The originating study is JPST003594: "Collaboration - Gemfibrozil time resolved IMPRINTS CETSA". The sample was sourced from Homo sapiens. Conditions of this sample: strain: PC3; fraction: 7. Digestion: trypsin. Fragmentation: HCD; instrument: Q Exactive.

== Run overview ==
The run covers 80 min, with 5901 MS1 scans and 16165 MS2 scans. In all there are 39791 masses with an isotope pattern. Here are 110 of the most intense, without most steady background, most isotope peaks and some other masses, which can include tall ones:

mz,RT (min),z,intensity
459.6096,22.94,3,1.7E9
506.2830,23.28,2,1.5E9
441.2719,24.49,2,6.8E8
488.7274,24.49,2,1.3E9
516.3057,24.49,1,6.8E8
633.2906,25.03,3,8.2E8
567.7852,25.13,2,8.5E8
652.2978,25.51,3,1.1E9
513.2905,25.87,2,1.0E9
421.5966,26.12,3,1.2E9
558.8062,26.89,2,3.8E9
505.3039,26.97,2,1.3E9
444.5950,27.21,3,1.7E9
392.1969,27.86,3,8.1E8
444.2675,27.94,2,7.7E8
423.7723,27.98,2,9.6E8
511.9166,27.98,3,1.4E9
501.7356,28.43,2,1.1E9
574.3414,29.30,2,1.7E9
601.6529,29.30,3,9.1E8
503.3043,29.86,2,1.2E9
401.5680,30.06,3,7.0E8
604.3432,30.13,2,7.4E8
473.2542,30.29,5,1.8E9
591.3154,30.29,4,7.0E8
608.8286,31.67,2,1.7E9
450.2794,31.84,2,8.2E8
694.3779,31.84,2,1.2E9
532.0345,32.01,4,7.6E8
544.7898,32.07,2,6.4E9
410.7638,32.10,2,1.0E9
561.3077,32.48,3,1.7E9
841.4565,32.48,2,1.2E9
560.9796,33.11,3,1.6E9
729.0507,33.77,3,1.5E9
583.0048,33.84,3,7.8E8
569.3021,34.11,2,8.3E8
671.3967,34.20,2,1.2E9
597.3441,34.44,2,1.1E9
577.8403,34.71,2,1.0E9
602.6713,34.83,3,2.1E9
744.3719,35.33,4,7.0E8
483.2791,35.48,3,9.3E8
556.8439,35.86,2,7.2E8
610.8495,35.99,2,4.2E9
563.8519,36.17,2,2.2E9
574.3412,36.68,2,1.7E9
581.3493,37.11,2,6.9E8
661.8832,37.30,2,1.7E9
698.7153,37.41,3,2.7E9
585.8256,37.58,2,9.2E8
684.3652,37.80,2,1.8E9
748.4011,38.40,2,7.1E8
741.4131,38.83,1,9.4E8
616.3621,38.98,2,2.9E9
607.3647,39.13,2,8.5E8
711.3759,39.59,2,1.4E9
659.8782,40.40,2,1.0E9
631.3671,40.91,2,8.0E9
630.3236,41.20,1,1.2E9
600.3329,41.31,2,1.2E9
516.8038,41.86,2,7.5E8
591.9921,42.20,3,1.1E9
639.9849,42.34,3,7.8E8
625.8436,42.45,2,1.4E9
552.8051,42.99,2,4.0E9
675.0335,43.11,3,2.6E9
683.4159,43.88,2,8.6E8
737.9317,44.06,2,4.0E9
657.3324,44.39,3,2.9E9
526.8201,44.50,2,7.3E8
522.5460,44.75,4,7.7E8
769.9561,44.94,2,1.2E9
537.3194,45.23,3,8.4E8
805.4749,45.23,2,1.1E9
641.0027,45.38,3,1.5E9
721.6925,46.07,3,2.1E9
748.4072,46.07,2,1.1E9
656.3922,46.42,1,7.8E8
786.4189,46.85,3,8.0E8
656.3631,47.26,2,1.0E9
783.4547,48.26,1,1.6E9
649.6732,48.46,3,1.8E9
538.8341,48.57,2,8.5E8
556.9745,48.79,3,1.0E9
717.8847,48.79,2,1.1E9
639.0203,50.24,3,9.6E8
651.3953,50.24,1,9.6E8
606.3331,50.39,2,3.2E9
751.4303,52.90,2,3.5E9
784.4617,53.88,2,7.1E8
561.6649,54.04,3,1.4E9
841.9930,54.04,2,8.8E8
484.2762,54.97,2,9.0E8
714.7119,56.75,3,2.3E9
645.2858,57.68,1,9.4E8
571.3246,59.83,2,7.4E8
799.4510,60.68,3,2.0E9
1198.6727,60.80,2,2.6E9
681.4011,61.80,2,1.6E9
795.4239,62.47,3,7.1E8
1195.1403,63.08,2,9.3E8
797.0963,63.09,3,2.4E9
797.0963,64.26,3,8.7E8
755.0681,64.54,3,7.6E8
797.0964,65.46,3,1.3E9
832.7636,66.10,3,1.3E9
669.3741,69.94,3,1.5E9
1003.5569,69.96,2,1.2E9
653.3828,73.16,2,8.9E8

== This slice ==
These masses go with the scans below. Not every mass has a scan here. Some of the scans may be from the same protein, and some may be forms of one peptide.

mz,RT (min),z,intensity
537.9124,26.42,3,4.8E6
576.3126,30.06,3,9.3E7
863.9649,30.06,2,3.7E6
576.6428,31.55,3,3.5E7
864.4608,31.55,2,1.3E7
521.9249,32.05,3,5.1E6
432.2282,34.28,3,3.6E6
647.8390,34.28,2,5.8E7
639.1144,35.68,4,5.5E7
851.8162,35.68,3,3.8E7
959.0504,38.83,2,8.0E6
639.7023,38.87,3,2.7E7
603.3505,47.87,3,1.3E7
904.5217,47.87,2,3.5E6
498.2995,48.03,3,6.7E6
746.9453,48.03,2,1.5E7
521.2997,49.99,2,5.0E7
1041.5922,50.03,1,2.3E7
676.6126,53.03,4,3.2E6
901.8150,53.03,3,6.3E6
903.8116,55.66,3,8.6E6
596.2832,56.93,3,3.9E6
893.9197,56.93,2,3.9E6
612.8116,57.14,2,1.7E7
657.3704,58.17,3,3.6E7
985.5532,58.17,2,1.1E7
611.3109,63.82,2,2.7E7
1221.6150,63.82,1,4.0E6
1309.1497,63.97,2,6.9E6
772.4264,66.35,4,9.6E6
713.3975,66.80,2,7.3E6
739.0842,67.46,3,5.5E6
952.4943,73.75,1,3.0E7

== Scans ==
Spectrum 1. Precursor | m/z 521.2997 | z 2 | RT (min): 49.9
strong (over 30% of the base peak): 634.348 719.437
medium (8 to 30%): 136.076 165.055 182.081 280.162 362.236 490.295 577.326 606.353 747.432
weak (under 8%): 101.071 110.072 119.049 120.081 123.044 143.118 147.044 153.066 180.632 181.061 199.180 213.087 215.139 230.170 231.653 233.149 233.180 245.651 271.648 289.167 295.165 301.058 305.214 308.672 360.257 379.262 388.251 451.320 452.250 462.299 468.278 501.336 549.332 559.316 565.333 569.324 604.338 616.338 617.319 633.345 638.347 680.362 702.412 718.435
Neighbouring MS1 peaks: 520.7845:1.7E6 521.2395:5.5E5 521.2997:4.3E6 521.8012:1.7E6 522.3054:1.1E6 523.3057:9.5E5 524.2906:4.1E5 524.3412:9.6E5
Marked peaks: y1 +Y (182.081) | y2 +I (295.165) | y6 (680.362) | b1 +(+304.21)-G (362.236) | b2 +Q (490.295) | b3 +S (577.326) | b4 +G (634.348) | b5 +I (747.432) | b3-H2O (559.316) | b4-H2O (616.338) | b4-NH3 (617.319) | a2 (462.299) | a3 (549.332) | a4 (606.353) | a5 (719.437) | imm(Q) (101.071) | imm(Y) (136.076) | tag ion (305.214)
Assignment: (+304.21)-GQSGIIY
Estimated probability: 0.99

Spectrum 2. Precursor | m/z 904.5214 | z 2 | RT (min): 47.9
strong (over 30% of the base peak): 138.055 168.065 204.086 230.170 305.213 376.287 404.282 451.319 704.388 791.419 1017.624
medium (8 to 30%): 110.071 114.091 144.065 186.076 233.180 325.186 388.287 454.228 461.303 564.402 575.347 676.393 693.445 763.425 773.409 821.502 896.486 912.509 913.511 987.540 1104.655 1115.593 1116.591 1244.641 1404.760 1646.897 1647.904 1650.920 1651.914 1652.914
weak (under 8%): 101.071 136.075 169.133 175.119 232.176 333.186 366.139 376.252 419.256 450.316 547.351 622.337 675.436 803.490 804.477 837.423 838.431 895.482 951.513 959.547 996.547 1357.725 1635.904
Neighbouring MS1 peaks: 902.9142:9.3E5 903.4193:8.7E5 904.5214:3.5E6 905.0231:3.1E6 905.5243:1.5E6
Marked peaks: y1 +K(+304.21) (451.319) | y2 +L (564.402) | y3 +E (693.445) | y4 +Q (821.502) | y6 +PV (1017.624) | y7 +S (1104.655) | y10 +GNE (1404.760) | b1 +(+304.21)-V (404.282) | b2 +G (461.303) | b3 +N (575.347) | b4 +E (704.388) | b5 +S (791.419) | b7 +PV (987.540) | b8 +Q (1115.593) | b9 +E (1244.641) | b10 +L (1357.725) | y3-H2O (675.436) | y4-H2O (803.490) | y4-NH3 (804.477) | b5-H2O (773.409) | a1 (376.287) | a3 (547.351) | a4 (676.393) | a5 (763.425) | a7 (959.547) | internal PVQ (325.186) | internal PVQE (454.228) | imm(Q) (101.071) | tag ion (305.213) | b8 13C (1116.591)
Assignment: (+304.21)-VGNESPVQELK(+304.21)
Estimated probability: 0.99

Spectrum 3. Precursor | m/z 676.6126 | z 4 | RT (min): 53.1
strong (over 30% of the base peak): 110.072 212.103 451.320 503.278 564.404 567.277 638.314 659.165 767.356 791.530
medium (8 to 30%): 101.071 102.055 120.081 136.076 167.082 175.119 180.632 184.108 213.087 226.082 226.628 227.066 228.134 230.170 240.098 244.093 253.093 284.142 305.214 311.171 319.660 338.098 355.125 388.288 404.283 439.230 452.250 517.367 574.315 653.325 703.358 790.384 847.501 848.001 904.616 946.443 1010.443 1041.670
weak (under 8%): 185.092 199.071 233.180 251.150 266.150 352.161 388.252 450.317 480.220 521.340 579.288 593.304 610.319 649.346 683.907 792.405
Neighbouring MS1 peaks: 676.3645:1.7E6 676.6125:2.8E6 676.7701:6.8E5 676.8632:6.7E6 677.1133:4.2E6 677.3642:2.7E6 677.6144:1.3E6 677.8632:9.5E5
Marked peaks: y1 +K(+304.21) (451.320) | y2 +L (564.404) | y4 +NL (791.530) | y5 +L (904.616) | y6 +H (1041.670) | y6²⁺ (521.340) | y12²⁺ (847.501) | b1 +(+304.21)-M(+15.99) (452.250) | b2 +D (567.277) | b3 +A (638.314) | b4 +E (767.356) | b6 +QD (1010.443) | y9-NH3²⁺ (683.907) | b2-CH4SO (503.278) | b3-CH4SO (574.315) | b4-CH4SO (703.358) | b6-CH4SO (946.443) | a3 (610.319) | internal PN-CO (184.108) | internal DP-CO (185.092) | internal PN (212.103) | internal DP (213.087) | internal VQ (228.134) | internal QD (244.093) | internal HL (251.150) | internal DH (253.093) | internal PNV (311.171) | internal VDH (352.161) | internal PNVQ (439.230) | internal QVDH (480.220) | internal PNVQVD (653.325) | imm(Q) (101.071) | imm(E) (102.055) | imm(H) (110.072) | tag ion (305.214) | y12²⁺ 13C (848.001)
Assignment: (+304.21)-M(+15.99)DAEQDPNVQVDHLNLLK(+304.21)
Estimated probability: 0.99

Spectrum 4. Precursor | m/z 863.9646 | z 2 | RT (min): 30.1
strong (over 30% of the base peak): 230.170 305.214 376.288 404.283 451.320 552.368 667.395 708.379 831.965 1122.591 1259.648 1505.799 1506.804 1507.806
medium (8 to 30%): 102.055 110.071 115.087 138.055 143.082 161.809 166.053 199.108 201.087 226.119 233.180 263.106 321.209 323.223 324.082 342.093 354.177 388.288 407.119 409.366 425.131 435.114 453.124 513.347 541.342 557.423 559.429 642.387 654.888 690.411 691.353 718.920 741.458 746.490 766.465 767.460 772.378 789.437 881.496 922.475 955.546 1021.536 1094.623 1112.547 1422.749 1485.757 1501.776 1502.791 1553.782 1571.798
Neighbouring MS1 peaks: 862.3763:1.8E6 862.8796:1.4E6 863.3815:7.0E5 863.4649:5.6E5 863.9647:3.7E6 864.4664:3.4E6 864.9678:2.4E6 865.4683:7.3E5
Marked peaks: y1 +M(+15.99) (166.053) | y2 +P (263.106) | y6 (772.378) | b1 +(+304.21)-V (404.283) | b2 +H (541.342) | b3 +T (642.387) | b4 +V (741.458) | b6 +VD (955.546) | y1-CH4SO (102.055) | y2-CH4SO (199.108) | y6-CH4SO (708.379) | y8-CH4SO (922.475) | y9-CH4SO (1021.536) | y10-CH4SO (1122.591) | y11-CH4SO (1259.648) | b7-NH3 (1094.623) | a1 (376.288) | a2 (513.347) | precursor-CH4SO²⁺ (831.965) | internal PQQ (354.177) | imm(H) (110.071) | tag ion (305.214)
Assignment: (+304.21)-VHTVVDRPQQPM(+15.99)
Estimated probability: 0.80
Also possible: (+304.21)-VHTVVDRPQQP(+15.99)M (prob. 0.15)

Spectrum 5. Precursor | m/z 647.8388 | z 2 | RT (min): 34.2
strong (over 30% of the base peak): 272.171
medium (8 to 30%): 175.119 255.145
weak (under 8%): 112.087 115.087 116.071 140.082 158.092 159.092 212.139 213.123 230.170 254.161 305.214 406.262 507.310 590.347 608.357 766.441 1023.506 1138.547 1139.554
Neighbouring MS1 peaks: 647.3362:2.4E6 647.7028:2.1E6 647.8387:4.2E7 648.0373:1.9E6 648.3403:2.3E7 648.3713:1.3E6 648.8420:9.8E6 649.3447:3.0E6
Marked peaks: y1 +R (175.119) | y2 +P (272.171) | b1 +(+304.21)-T (406.262) | b2 +T (507.310) | b3 +T (608.357) | b6 +WND (1023.506) | y1-NH3 (158.092) | y2-H2O (254.161) | y2-NH3 (255.145) | b3-H2O (590.347) | imm(R-NH3) (112.087) | imm(W) (159.092) | tag ion (305.214)
Assignment: (+304.21)-TTTWNDPR
Estimated probability: 0.99

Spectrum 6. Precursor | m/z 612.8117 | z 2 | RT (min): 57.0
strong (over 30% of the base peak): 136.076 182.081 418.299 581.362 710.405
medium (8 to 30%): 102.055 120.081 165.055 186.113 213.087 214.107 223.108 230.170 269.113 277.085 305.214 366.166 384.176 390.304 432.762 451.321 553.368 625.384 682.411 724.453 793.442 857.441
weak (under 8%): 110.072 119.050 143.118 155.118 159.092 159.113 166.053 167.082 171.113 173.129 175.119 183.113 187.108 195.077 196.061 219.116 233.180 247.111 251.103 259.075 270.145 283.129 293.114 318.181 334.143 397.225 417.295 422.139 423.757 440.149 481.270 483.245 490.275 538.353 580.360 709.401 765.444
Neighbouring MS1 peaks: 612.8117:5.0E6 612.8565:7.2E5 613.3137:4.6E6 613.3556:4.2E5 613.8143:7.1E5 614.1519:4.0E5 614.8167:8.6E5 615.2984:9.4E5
Marked peaks: y1 +Y (182.081) | y2 +S (269.113) | b1 +(+304.21)-L (418.299) | b2 +Y (581.362) | b3 +E (710.405) | b4 +M(+15.99) (857.441) | y2-H2O (251.103) | b4-CH4SO (793.442) | a1 (390.304) | a2 (553.368) | a3 (682.411) | internal VS-CO (159.113) | internal VS (187.108) | internal M(+15.99)V-CO (219.116) | internal M(+15.99)V (247.111) | internal EM(+15.99)-H2O (259.075) | internal EM(+15.99) (277.085) | internal YE (293.114) | internal M(+15.99)VS (334.143) | internal YEM(+15.99)-H2O (422.139) | internal YEM(+15.99) (440.149) | imm(E) (102.055) | imm(Y) (136.076) | tag ion (305.214)
Assignment: (+304.21)-LYEM(+15.99)VSY
Estimated probability: 0.99

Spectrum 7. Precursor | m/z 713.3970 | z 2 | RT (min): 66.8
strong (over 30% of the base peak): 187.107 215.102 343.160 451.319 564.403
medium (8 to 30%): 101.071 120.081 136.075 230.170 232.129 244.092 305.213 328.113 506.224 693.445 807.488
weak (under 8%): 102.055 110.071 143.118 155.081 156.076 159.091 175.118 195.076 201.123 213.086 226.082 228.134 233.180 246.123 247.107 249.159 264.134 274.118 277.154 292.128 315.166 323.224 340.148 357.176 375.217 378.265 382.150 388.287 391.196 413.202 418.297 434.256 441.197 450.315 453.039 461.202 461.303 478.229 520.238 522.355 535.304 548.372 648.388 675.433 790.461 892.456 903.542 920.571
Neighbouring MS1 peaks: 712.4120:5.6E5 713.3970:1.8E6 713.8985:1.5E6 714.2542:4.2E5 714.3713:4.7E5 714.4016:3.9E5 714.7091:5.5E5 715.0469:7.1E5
Marked peaks: y1 +K(+304.21) (451.319) | y2 +L (564.403) | y5 +DQL (920.571) | b4 (343.160) | b5 +Y (506.224) | y5-NH3 (903.542) | a3 (228.134) | a4 (315.166) | a5 (478.229) | internal DQL (357.176) | internal YDQL (520.238) | imm(Q) (101.071) | imm(Y) (136.075) | tag ion (305.213)
Assignment: (+42.01)-AAASYDQLLK(+304.21)
Estimated probability: 0.90

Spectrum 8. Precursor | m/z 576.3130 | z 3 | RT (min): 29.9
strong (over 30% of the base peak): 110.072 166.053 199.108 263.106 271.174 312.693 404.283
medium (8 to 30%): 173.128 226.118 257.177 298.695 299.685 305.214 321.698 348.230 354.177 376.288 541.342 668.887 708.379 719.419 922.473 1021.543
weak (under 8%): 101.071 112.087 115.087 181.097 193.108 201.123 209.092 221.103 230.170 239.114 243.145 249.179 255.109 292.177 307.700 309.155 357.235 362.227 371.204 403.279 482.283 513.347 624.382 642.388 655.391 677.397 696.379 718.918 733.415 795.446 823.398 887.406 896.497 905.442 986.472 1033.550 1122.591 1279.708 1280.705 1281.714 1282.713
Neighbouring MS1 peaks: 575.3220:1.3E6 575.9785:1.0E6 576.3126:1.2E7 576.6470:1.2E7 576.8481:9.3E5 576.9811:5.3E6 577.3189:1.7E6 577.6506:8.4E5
Marked peaks: y1 +M(+15.99) (166.053) | y2 +P (263.106) | y7 (887.406) | y8 +V (986.472) | b1 +(+304.21)-V (404.283) | b2 +H (541.342) | b2²⁺ (271.174) | b3 +T (642.388) | b3²⁺ (321.698) | b9²⁺ (668.887) | y2-CH4SO (199.108) | y6-CH4SO (708.379) | y8-CH4SO (922.473) | y9-CH4SO (1021.543) | y10-CH4SO (1122.591) | b3-H2O (624.382) | b3-H2O²⁺ (312.693) | b4-H2O²⁺ (362.227) | a1 (376.288) | a2 (513.347) | internal TV-CO (173.128) | internal TV (201.123) | internal HT-H2O (221.103) | internal PQ (226.118) | internal HT (239.114) | internal PQQ (354.177) | internal VDR (371.204) | imm(Q) (101.071) | imm(H) (110.072) | imm(R-NH3) (112.087) | tag ion (305.214)
Assignment: (+304.21)-VHTVVDRPQQPM(+15.99)
Estimated probability: 0.99

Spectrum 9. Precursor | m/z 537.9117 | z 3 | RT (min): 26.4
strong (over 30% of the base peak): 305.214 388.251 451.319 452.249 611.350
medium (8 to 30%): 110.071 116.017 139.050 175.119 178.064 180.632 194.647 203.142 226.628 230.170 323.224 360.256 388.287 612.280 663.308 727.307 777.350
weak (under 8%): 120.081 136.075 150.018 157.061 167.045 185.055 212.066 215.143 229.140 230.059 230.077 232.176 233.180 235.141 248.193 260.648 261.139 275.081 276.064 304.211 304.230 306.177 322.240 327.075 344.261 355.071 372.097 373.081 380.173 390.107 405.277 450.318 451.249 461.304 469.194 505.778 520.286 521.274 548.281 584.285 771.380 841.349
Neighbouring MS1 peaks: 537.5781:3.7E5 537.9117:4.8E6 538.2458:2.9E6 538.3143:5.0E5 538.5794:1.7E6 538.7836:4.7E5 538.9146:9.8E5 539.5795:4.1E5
Marked peaks: y1 +K(+304.21) (451.319) | y2 +C(+57.02) (611.350) | y2²⁺ (306.177) | y3 +C(+57.02) (771.380) | b1 +(+304.21)-M(+15.99) (452.249) | b2 +C(+57.02) (612.280) | b3 +D (727.307) | b4 +N (841.349) | b2-CH4SO (548.281) | b3-CH4SO (663.308) | b4-CH4SO (777.350) | a2 (584.285) | internal C(+57.02)DN (390.107) | tag ion (305.214)
Assignment: (+304.21)-M(+15.99)C(+57.02)DNC(+57.02)C(+57.02)K(+304.21)
Estimated probability: 0.99

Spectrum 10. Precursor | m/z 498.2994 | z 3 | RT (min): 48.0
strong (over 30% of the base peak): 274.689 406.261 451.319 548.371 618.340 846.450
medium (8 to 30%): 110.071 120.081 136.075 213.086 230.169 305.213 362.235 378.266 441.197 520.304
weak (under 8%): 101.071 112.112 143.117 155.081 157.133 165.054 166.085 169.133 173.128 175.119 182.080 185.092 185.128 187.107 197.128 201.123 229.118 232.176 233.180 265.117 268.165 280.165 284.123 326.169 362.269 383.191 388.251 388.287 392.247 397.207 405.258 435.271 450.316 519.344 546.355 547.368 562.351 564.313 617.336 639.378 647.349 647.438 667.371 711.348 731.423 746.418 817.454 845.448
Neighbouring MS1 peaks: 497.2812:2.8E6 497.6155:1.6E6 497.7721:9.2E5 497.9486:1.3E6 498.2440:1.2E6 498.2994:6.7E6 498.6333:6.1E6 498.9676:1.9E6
Marked peaks: y1 +K(+304.21) (451.319) | y2 +P (548.371) | y2²⁺ (274.689) | y3 +V (647.438) | b1 +(+304.21)-T (406.261) | b3 +PD (618.340) | b4 +I (731.423) | b5 +D (846.450) | a1 (378.266) | internal VP-CO (169.133) | internal PD-CO (185.092) | internal VP (197.128) | internal DI-CO (201.123) | internal PD (213.086) | internal DI (229.118) | internal PDI (326.169) | internal PDID (441.197) | tag ion (305.213)
Assignment: (+304.21)-TPDIDVPK(+304.21)
Estimated probability: 0.99

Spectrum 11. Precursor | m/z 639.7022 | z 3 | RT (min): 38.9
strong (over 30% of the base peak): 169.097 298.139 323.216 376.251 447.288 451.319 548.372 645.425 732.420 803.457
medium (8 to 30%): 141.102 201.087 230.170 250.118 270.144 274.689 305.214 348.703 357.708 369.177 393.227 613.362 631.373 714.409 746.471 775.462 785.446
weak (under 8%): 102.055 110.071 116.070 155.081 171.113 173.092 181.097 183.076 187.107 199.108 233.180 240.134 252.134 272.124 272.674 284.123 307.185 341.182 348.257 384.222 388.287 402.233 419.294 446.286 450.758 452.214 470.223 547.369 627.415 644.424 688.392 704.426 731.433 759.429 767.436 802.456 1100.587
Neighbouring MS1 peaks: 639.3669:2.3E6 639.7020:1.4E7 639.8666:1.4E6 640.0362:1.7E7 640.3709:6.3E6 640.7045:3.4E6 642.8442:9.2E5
Marked peaks: y1 +K(+304.21) (451.319) | y2 +P (548.372) | y2²⁺ (274.689) | y3 +P (645.425) | y3²⁺ (323.216) | y4 +T (746.471) | b1 +(+304.21)-A (376.251) | b2 +A (447.288) | b4 +PS (631.373) | b5 +T (732.420) | b6 +A (803.457) | b9 +PAE (1100.587) | y3-H2O (627.415) | b4-H2O (613.362) | b5-H2O (714.409) | b6-H2O (785.446) | a1 (348.257) | a2 (419.294) | a5 (704.426) | a6 (775.462) | internal AP-CO (141.102) | internal TA-H2O (155.081) | internal AP (169.097) | internal TP-CO (171.113) | internal TA (173.092) | internal TP-H2O (181.097) | internal AE-H2O (183.076) | internal TP (199.108) | internal AE (201.087) | internal APA (240.134) | internal TAP-H2O (252.134) | internal TAP (270.144) | internal AEA (272.124) | internal PAE (298.139) | internal TAPA (341.182) | internal APAE (369.177) | internal PAEAT (470.223) | imm(E) (102.055) | tag ion (305.214)
Assignment: (+304.21)-AAPSTAPAEATPPK(+304.21)
Estimated probability: 0.99

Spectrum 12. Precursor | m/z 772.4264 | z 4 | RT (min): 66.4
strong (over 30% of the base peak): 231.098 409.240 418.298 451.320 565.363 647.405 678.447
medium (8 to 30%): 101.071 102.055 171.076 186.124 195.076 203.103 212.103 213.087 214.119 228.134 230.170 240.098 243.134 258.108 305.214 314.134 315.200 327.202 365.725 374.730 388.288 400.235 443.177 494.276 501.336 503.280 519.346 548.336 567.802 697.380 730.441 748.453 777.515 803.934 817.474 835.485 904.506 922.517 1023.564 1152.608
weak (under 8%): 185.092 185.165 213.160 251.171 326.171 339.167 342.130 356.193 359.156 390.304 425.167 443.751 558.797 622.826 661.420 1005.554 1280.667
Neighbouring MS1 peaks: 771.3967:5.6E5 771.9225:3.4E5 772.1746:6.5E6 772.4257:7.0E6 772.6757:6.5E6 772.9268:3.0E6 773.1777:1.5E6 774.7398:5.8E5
Marked peaks: y1 +K(+304.21) (451.320) | y2 +N (565.363) | y3 +L (678.447) | y4 +V (777.515) | b1 +(+304.21)-L (418.298) | b2 +T (519.346) | b3 +Q (647.405) | b4 +T (748.453) | b5 +S (835.485) | b6 +S (922.517) | b7 +T (1023.564) | b8 +E (1152.608) | b9 +Q (1280.667) | y2-NH3 (548.336) | y3-NH3 (661.420) | b2-H2O (501.336) | b4-H2O (730.441) | b5-H2O (817.474) | b6-H2O (904.506) | b7-H2O (1005.554) | a1 (390.304) | internal VL-CO (185.165) | internal NV-CO (186.124) | internal TE-CO (203.103) | internal TE-H2O (213.087) | internal VL (213.160) | internal NV (214.119) | internal LN (228.134) | internal TE (231.098) | internal EQ-H2O (240.098) | internal LE (243.134) | internal EQ (258.108) | internal LNV (327.202) | internal QLN (356.193) | internal TEQ (359.156) | imm(Q) (101.071) | imm(E) (102.055) | tag ion (305.214)
Assignment: (+304.21)-LTQTSSTEQLNVLETETEVLNK(+304.21) selected as M+1
Estimated probability: 0.99

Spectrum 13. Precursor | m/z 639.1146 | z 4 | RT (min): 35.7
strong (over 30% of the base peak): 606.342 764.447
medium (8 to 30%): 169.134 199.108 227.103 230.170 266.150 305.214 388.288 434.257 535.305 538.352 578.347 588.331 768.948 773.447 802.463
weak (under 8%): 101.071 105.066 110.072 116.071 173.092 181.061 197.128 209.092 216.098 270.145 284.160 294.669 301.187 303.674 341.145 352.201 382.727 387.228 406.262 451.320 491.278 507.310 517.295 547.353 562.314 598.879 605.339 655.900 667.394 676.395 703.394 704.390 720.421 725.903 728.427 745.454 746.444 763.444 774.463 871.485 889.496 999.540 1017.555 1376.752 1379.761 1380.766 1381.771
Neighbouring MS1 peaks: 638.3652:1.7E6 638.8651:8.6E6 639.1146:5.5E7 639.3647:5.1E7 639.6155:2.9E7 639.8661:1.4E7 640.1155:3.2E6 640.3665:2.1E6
Marked peaks: y1 +K(+304.21) (451.320) | y2 +S (538.352) | y3 +E (667.394) | y4 +P (764.447) | y4²⁺ (382.727) | y5²⁺ +K(+304.21) (598.879) | y6²⁺ +N (655.900) | y7²⁺ +E (720.421) | y8²⁺ +P (768.948) | b1 +(+304.21)-E (434.257) | b2 +T (535.305) | b3 +A (606.342) | b4 +P (703.394) | b5 +V (802.463) | b6 +S (889.496) | b7 +Q (1017.555) | y4-H2O (746.444) | b2-H2O (517.295) | b3-H2O (588.331) | b6-H2O (871.485) | b7-H2O (999.540) | a1 (406.262) | a2 (507.310) | a3 (578.347) | a5 (774.463) | internal PV-CO (169.134) | internal TA (173.092) | internal PV (197.128) | internal PE-CO (199.108) | internal PE-H2O (209.092) | internal SQ (216.098) | internal PE (227.103) | internal PVS-H2O (266.150) | internal TAP (270.145) | internal PVS (284.160) | internal PEN (341.145) | internal NK(+304.21) (547.353) | internal ENK(+304.21) (676.395) | internal PENK(+304.21) (773.447) | imm(Q) (101.071) | tag ion (305.214)
Assignment: (+304.21)-ETAPVSQPENK(+304.21)PESK(+304.21)
Estimated probability: 0.99

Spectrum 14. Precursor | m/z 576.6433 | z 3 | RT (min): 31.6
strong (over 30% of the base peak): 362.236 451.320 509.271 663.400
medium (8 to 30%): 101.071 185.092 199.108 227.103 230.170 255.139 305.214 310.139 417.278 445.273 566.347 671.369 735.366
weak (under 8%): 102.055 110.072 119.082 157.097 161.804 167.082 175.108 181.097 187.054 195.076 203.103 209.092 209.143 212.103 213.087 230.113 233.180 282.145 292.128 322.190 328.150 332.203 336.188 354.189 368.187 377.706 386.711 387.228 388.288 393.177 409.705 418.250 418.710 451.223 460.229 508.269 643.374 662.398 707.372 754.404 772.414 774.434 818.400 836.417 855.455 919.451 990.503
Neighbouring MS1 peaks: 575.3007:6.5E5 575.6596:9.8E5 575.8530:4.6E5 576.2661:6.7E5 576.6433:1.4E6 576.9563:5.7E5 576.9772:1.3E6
Marked peaks: y1 +K(+304.21) (451.320) | y2 +D (566.347) | y3 +P (663.400) | y3²⁺ (332.203) | b1 +(+304.21)-G (362.236) | b2 +M(+15.99) (509.271) | b4 +PE (735.366) | b5 +T (836.417) | y4-NH3 (774.434) | y4-H2O²⁺ (387.228) | b2-CH4SO (445.273) | b4-CH4SO (671.369) | b5-CH4SO (772.414) | b5-H2O (818.400) | b6-H2O (919.451) | a4 (707.372) | internal TT-CO (175.108) | internal PD-CO (185.092) | internal PE-CO (199.108) | internal TT (203.103) | internal PE-H2O (209.092) | internal TQ-H2O (212.103) | internal PD (213.087) | internal PE (227.103) | internal TQ (230.113) | internal PET-H2O (310.139) | internal PET (328.150) | imm(Q) (101.071) | imm(E) (102.055) | tag ion (305.214)
Assignment: (+304.21)-GM(+15.99)PETTQPDK(+304.21)
Estimated probability: 0.99

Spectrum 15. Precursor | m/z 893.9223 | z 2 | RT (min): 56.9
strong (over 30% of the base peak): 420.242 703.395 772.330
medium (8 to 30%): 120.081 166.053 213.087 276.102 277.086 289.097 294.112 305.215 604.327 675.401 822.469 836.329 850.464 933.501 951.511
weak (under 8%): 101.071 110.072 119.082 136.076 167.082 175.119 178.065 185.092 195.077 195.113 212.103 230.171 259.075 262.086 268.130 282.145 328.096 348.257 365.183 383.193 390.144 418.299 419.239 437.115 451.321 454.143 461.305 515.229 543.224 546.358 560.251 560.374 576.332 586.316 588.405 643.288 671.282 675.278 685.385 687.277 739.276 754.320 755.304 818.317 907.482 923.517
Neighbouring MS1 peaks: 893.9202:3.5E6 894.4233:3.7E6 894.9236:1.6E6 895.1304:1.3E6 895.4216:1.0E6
Marked peaks: y1 +M(+15.99) (166.053) | y2 +Q (294.112) | y3 +C(+57.02) (454.143) | y6 +PST (739.276) | y7 +P (836.329) | b1 +(+304.21)-D (420.242) | b3 +PS (604.327) | b4 +V (703.395) | b5 +F (850.464) | b6 +T (951.511) | y2-H2O (276.102) | y2-NH3 (277.086) | y3-CH4SO (390.144) | y3-NH3 (437.115) | y6-CH4SO (675.278) | y7-CH4SO (772.330) | y7-H2O (818.317) | b3-H2O (586.316) | b4-H2O (685.385) | b6-H2O (933.501) | a3 (576.332) | a4 (675.401) | a5 (822.469) | a6 (923.517) | internal PS-H2O (167.082) | internal PS (185.092) | internal PP (195.113) | internal TC(+57.02) (262.086) | internal PPS (282.145) | internal C(+57.02)Q (289.097) | internal TPPS (383.193) | internal PPSTC(+57.02) (543.224) | internal PPSTC(+57.02)Q (671.282) | imm(Q) (101.071) | imm(F) (120.081) | tag ion (305.215)
Assignment: (+304.21)-DPSVFTPPSTC(+57.02)QM(+15.99)
Estimated probability: 0.99

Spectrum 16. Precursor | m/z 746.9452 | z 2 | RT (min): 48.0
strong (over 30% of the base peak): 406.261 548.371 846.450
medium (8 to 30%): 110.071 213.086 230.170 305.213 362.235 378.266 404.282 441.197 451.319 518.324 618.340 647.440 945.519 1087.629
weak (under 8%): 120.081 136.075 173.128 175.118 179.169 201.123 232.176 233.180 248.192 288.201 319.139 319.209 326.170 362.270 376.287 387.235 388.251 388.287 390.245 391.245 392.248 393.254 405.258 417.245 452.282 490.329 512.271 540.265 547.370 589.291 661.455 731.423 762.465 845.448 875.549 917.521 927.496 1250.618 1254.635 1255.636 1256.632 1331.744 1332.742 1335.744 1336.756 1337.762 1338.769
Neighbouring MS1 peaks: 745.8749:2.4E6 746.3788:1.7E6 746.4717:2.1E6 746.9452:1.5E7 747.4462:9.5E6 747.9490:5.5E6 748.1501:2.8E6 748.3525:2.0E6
The same neutral mass as scan 10, at another charge and at about the same time. Recurring here: that scan's b1, b3, b4, b5, y1, y2 and y3.
Marked peaks: y1 +K(+304.21) (451.319) | y2 +P (548.371) | y3 +V (647.440) | y4 +D (762.465) | y5 +I (875.549) | y7 +PD (1087.629) | b1 +(+304.21)-T (406.261) | b3 +PD (618.340) | b4 +I (731.423) | b5 +D (846.450) | b6 +V (945.519) | a1 (378.266) | a6 (917.521) | internal PD (213.086) | internal PDI (326.170) | internal PDID (441.197) | internal PDIDV (540.265) | tag ion (305.213)
Assignment: (+304.21)-TPDIDVPK(+304.21)
Estimated probability: 0.99

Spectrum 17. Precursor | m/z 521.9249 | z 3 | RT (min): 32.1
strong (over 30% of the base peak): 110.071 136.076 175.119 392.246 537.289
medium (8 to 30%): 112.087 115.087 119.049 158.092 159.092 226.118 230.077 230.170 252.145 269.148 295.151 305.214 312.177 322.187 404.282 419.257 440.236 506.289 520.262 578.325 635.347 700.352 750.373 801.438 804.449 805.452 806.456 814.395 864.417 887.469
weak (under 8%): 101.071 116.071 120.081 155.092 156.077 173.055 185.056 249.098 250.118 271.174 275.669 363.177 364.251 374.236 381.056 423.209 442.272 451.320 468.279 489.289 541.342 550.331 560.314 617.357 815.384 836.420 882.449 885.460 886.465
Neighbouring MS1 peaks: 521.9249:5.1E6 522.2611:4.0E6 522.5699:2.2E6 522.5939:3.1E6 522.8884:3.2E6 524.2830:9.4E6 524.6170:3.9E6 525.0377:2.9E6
Marked peaks: y1 +R (175.119) | y2 +H (312.177) | y3 +Q (440.236) | y4 +P (537.289) | y4²⁺ (269.148) | y5 +Y (700.352) | y6 +N (814.395) | b1 +(+304.21)-S (392.246) | b2 +W (578.325) | b3 +G (635.347) | b4 +N(+0.98) (750.373) | b5 +N (864.417) | y1-NH3 (158.092) | y2-NH3 (295.151) | y3-NH3 (423.209) | y4-NH3 (520.262) | b2-H2O (560.314) | a1 (364.251) | a2 (550.331) | a5 (836.420) | internal GN(+0.98) (173.055) | internal PQ (226.118) | internal N(+0.98)N (230.077) | internal PQH (363.177) | imm(Q) (101.071) | imm(H) (110.071) | imm(R-NH3) (112.087) | imm(Y) (136.076) | imm(W) (159.092) | tag ion (305.214)
Assignment: (+304.21)-SWGN(+0.98)NYPQHR
Estimated probability: 0.95

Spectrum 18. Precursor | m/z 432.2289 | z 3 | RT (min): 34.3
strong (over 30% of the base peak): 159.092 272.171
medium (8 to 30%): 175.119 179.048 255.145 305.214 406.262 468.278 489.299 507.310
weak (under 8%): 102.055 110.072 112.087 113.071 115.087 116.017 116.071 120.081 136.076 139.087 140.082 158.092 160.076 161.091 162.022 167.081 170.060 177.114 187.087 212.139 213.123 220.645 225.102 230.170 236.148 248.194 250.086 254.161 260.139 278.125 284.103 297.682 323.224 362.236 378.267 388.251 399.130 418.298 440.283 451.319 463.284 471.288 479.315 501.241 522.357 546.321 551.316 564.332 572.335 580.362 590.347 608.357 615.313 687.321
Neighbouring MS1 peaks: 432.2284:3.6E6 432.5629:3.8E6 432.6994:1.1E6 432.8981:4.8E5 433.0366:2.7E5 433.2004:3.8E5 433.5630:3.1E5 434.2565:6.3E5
Same neutral mass as scan 5, at another charge and at about the same time. Recurring here: that scan's b1, b2, b3, y1 and y2.
Marked peaks: y1 +R (175.119) | y2 +P (272.171) | y4 +ND (501.241) | y5 +W (687.321) | b1 +(+304.21)-T (406.262) | b2 +T (507.310) | b3 +T (608.357) | y1-NH3 (158.092) | y2-H2O (254.161) | y2-NH3 (255.145) | b2-H2O (489.299) | b3-H2O (590.347) | a1 (378.267) | a2 (479.315) | a3 (580.362) | imm(R-NH3) (112.087) | imm(W) (159.092) | tag ion (305.214)
Assignment: (+304.21)-TTTWNDPR
Estimated probability: 0.98

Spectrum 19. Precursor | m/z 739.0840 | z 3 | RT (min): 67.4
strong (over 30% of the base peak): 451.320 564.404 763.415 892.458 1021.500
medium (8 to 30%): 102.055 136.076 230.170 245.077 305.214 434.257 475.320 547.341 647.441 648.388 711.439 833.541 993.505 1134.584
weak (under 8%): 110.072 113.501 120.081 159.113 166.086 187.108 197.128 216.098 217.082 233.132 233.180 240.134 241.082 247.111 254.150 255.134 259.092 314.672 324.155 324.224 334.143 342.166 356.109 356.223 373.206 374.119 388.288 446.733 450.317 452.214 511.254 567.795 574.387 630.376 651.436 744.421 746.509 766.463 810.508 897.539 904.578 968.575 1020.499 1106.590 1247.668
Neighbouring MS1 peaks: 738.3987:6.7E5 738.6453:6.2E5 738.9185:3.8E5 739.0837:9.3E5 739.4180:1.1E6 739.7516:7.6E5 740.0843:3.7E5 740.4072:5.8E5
Marked peaks: y1 +K(+304.21) (451.320) | y2 +I (564.404) | y3 +M(+15.99) (711.439) | y3²⁺ (356.223) | y4 +V (810.508) | y5 +S (897.539) | y6 +A (968.575) | b1 +(+304.21)-E (434.257) | b2 +L (547.341) | b3 +T (648.388) | b4 +D (763.415) | b5 +E (892.458) | b6 +E (1021.500) | b7 +I (1134.584) | b8 +L (1247.668) | y3-CH4SO (647.441) | y3-CH4SO²⁺ (324.224) | y4-CH4SO (746.509) | y5-CH4SO (833.541) | y6-CH4SO (904.578) | b3-H2O (630.376) | a6 (993.505) | a7 (1106.590) | internal SV-CO (159.113) | internal SV (187.108) | internal TD (217.082) | internal EE-H2O (241.082) | internal DE (245.077) | internal VM(+15.99) (247.111) | internal EE (259.092) | internal SVM(+15.99) (334.143) | internal DEE-H2O (356.109) | internal DEE (374.119) | imm(E) (102.055) | tag ion (305.214)
Assignment: (+304.21)-ELTDEEILASVM(+15.99)IK(+304.21)
Estimated probability: 0.99

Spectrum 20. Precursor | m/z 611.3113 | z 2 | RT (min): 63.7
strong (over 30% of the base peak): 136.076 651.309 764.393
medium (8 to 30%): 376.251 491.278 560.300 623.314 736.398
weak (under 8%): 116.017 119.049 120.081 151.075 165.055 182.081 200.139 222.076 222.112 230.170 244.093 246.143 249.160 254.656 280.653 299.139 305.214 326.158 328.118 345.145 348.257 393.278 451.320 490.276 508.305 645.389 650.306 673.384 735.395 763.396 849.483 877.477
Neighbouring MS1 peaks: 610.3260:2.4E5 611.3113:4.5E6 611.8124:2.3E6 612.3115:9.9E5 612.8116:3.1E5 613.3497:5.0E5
Marked peaks: y1 +Y (182.081) | y2 +Y (345.145) | b1 +(+304.21)-A (376.251) | b2 +D (491.278) | b3 +C(+57.02) (651.309) | b4 +I (764.393) | b5 +L (877.477) | a1 (348.257) | a3 (623.314) | a4 (736.398) | a5 (849.483) | imm(Y) (136.076) | tag ion (305.214)
Assignment: (+304.21)-ADC(+57.02)ILYY
Estimated probability: 0.99

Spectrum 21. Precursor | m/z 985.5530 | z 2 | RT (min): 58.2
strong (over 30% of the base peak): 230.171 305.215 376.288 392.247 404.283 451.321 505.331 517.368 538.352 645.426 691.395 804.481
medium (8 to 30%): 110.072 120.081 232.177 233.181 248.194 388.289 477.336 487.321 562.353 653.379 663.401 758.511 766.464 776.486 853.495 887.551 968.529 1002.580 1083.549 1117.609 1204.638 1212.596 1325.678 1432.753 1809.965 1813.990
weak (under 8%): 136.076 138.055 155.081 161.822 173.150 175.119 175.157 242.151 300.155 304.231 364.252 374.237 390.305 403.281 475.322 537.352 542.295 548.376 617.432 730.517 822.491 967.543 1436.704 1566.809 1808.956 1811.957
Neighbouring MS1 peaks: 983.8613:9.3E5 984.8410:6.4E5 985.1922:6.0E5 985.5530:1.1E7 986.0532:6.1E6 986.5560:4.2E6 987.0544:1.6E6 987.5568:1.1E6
Marked peaks: y1 +K(+304.21) (451.321) | y2 +S (538.352) | y3 +D (653.379) | y4 +L (766.464) | y5 +S (853.495) | y6 +D (968.529) | y7 +D (1083.549) | y8 +E (1212.596) | y9 +L (1325.678) | y11 +LQ (1566.809) | b1 +(+304.21)-V (404.283) | b2 +L (517.368) | b3 +Q (645.426) | b4 +L (758.511) | b5 +E (887.551) | b6 +D (1002.580) | b7 +D (1117.609) | b8 +S (1204.638) | b10 +LD (1432.753) | y10-NH3 (1436.704) | a1 (376.288) | a3 (617.432) | a4 (730.517) | internal LQ (242.151) | tag ion (305.215)
Assignment: (+304.21)-VLQLEDDSLDSK(+304.21)
Estimated probability: 0.99

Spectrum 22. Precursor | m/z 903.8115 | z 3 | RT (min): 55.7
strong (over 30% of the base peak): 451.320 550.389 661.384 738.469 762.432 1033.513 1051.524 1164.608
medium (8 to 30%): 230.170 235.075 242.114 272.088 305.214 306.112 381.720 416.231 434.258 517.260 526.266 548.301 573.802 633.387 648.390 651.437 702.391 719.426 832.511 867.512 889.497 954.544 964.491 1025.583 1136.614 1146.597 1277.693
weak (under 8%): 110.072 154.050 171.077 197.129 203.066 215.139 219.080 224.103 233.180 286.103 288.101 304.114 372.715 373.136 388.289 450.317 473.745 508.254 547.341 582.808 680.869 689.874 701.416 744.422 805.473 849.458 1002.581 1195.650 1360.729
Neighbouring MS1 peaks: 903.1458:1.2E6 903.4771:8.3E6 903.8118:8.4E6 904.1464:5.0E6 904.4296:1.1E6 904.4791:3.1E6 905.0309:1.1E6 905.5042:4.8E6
Marked peaks: y1 +K(+304.21) (451.320) | y2 +V (550.389) | y3 +T (651.437) | y4 +S (738.469) | y5 +E (867.512) | y6 +S (954.544) | y7 +A (1025.583) | b1 +(+304.21)-E (434.258) | b2 +N (548.301) | b3 +I (661.384) | b4 +T (762.432) | b5 +S (849.458) | b6 +D (964.491) | b7 +S (1051.524) | b8 +L (1164.608) | b9 +L (1277.693) | y9-CH4SO (1195.650) | b4-H2O (744.422) | b7-H2O (1033.513) | b8-H2O (1146.597) | b10-H2O (1360.729) | a3 (633.387) | a8 (1136.614) | internal IT-H2O (197.129) | internal SD (203.066) | internal IT (215.139) | internal M(+15.99)A (219.080) | internal SM(+15.99) (235.075) | internal TSD-H2O (286.103) | internal ASM(+15.99)-H2O (288.101) | internal TSD (304.114) | internal ASM(+15.99) (306.112) | tag ion (305.214)
Assignment: (+304.21)-ENITSDSLLTASM(+15.99)ASESTVK(+304.21) selected as M+1
Estimated probability: 0.99

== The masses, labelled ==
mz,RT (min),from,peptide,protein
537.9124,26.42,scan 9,(+304.21)-M(+15.99)C(+57.02)DNC(+57.02)C(+57.02)K(+304.21),RECQL
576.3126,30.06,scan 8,(+304.21)-VHTVVDRPQQPM(+15.99),BAG3
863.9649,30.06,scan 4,(+304.21)-VHTVVDRPQQPM(+15.99) (site uncertain),BAG3
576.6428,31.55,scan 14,(+304.21)-GM(+15.99)PETTQPDK(+304.21),BAG3
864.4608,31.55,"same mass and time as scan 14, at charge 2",(+304.21)-GM(+15.99)PETTQPDK(+304.21),BAG3
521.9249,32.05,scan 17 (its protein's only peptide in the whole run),(+304.21)-SWGN(+0.98)NYPQHR,RAMAC (or a close relative) (rests on one peptide)
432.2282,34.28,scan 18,(+304.21)-TTTWNDPR,BAG3
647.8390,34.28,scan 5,(+304.21)-TTTWNDPR,BAG3
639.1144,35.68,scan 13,(+304.21)-ETAPVSQPENK(+304.21)PESK(+304.21),BAG3
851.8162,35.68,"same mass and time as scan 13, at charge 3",(+304.21)-ETAPVSQPENK(+304.21)PESK(+304.21),BAG3
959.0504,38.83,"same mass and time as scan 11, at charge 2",(+304.21)-AAPSTAPAEATPPK(+304.21),BAG3
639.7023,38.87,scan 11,(+304.21)-AAPSTAPAEATPPK(+304.21),BAG3
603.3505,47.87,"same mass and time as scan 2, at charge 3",(+304.21)-VGNESPVQELK(+304.21),WDR44
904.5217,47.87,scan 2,(+304.21)-VGNESPVQELK(+304.21),WDR44
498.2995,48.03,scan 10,(+304.21)-TPDIDVPK(+304.21),WDR44
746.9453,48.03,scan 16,(+304.21)-TPDIDVPK(+304.21),WDR44
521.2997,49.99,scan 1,(+304.21)-GQSGIIY,RECQL
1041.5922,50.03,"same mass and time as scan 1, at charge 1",(+304.21)-GQSGIIY,RECQL
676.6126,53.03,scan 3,(+304.21)-M(+15.99)DAEQDPNVQVDHLNLLK(+304.21),NUCB1
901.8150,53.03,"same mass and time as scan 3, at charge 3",(+304.21)-M(+15.99)DAEQDPNVQVDHLNLLK(+304.21),NUCB1
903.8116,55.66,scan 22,(+304.21)-ENITSDSLLTASM(+15.99)ASESTVK(+304.21) selected as M+1,WDR44
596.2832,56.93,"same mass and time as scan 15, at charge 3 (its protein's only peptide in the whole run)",(+304.21)-DPSVFTPPSTC(+57.02)QM(+15.99),EPDR1 (rests on one peptide)
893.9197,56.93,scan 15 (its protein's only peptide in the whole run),(+304.21)-DPSVFTPPSTC(+57.02)QM(+15.99),EPDR1 (rests on one peptide)
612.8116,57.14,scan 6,(+304.21)-LYEM(+15.99)VSY,RECQL
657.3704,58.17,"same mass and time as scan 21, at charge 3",(+304.21)-VLQLEDDSLDSK(+304.21),WDR44
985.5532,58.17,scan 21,(+304.21)-VLQLEDDSLDSK(+304.21),WDR44
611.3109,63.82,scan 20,(+304.21)-ADC(+57.02)ILYY,RECQL
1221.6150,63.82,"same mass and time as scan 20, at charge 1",(+304.21)-ADC(+57.02)ILYY,RECQL
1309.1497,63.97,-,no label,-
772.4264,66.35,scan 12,(+304.21)-LTQTSSTEQLNVLETETEVLNK(+304.21) selected as M+1,WDR44
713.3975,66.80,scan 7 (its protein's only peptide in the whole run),(+42.01)-AAASYDQLLK(+304.21),APC (rests on one peptide)
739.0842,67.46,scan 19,(+304.21)-ELTDEEILASVM(+15.99)IK(+304.21),WDR44
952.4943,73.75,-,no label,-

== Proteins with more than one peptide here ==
- Scans 1, 6, 9 and 20: 4 peptides of ATP-dependent DNA helicase Q1 (RECQL, P46063). These scans cover residues 314-320, 412-418, 440-446 and 474-480 of its 649 residues.
- Scans 2, 10, 12, 16, 19, 21 and 22: 6 peptides of WD repeat-containing protein 44 (WDR44, Q5JSH3). These scans cover residues 46-56, 74-85, 157-178, 271-298 and 347-360 of its 913 residues.
- Scans 4, 5, 8, 11, 13, 14 and 18: 5 peptides of BAG family molecular chaperone regulator 3 (BAG3, O95817). These scans cover residues 46-53, 140-149, 295-306, 310-324 and 396-409 of its 575 residues.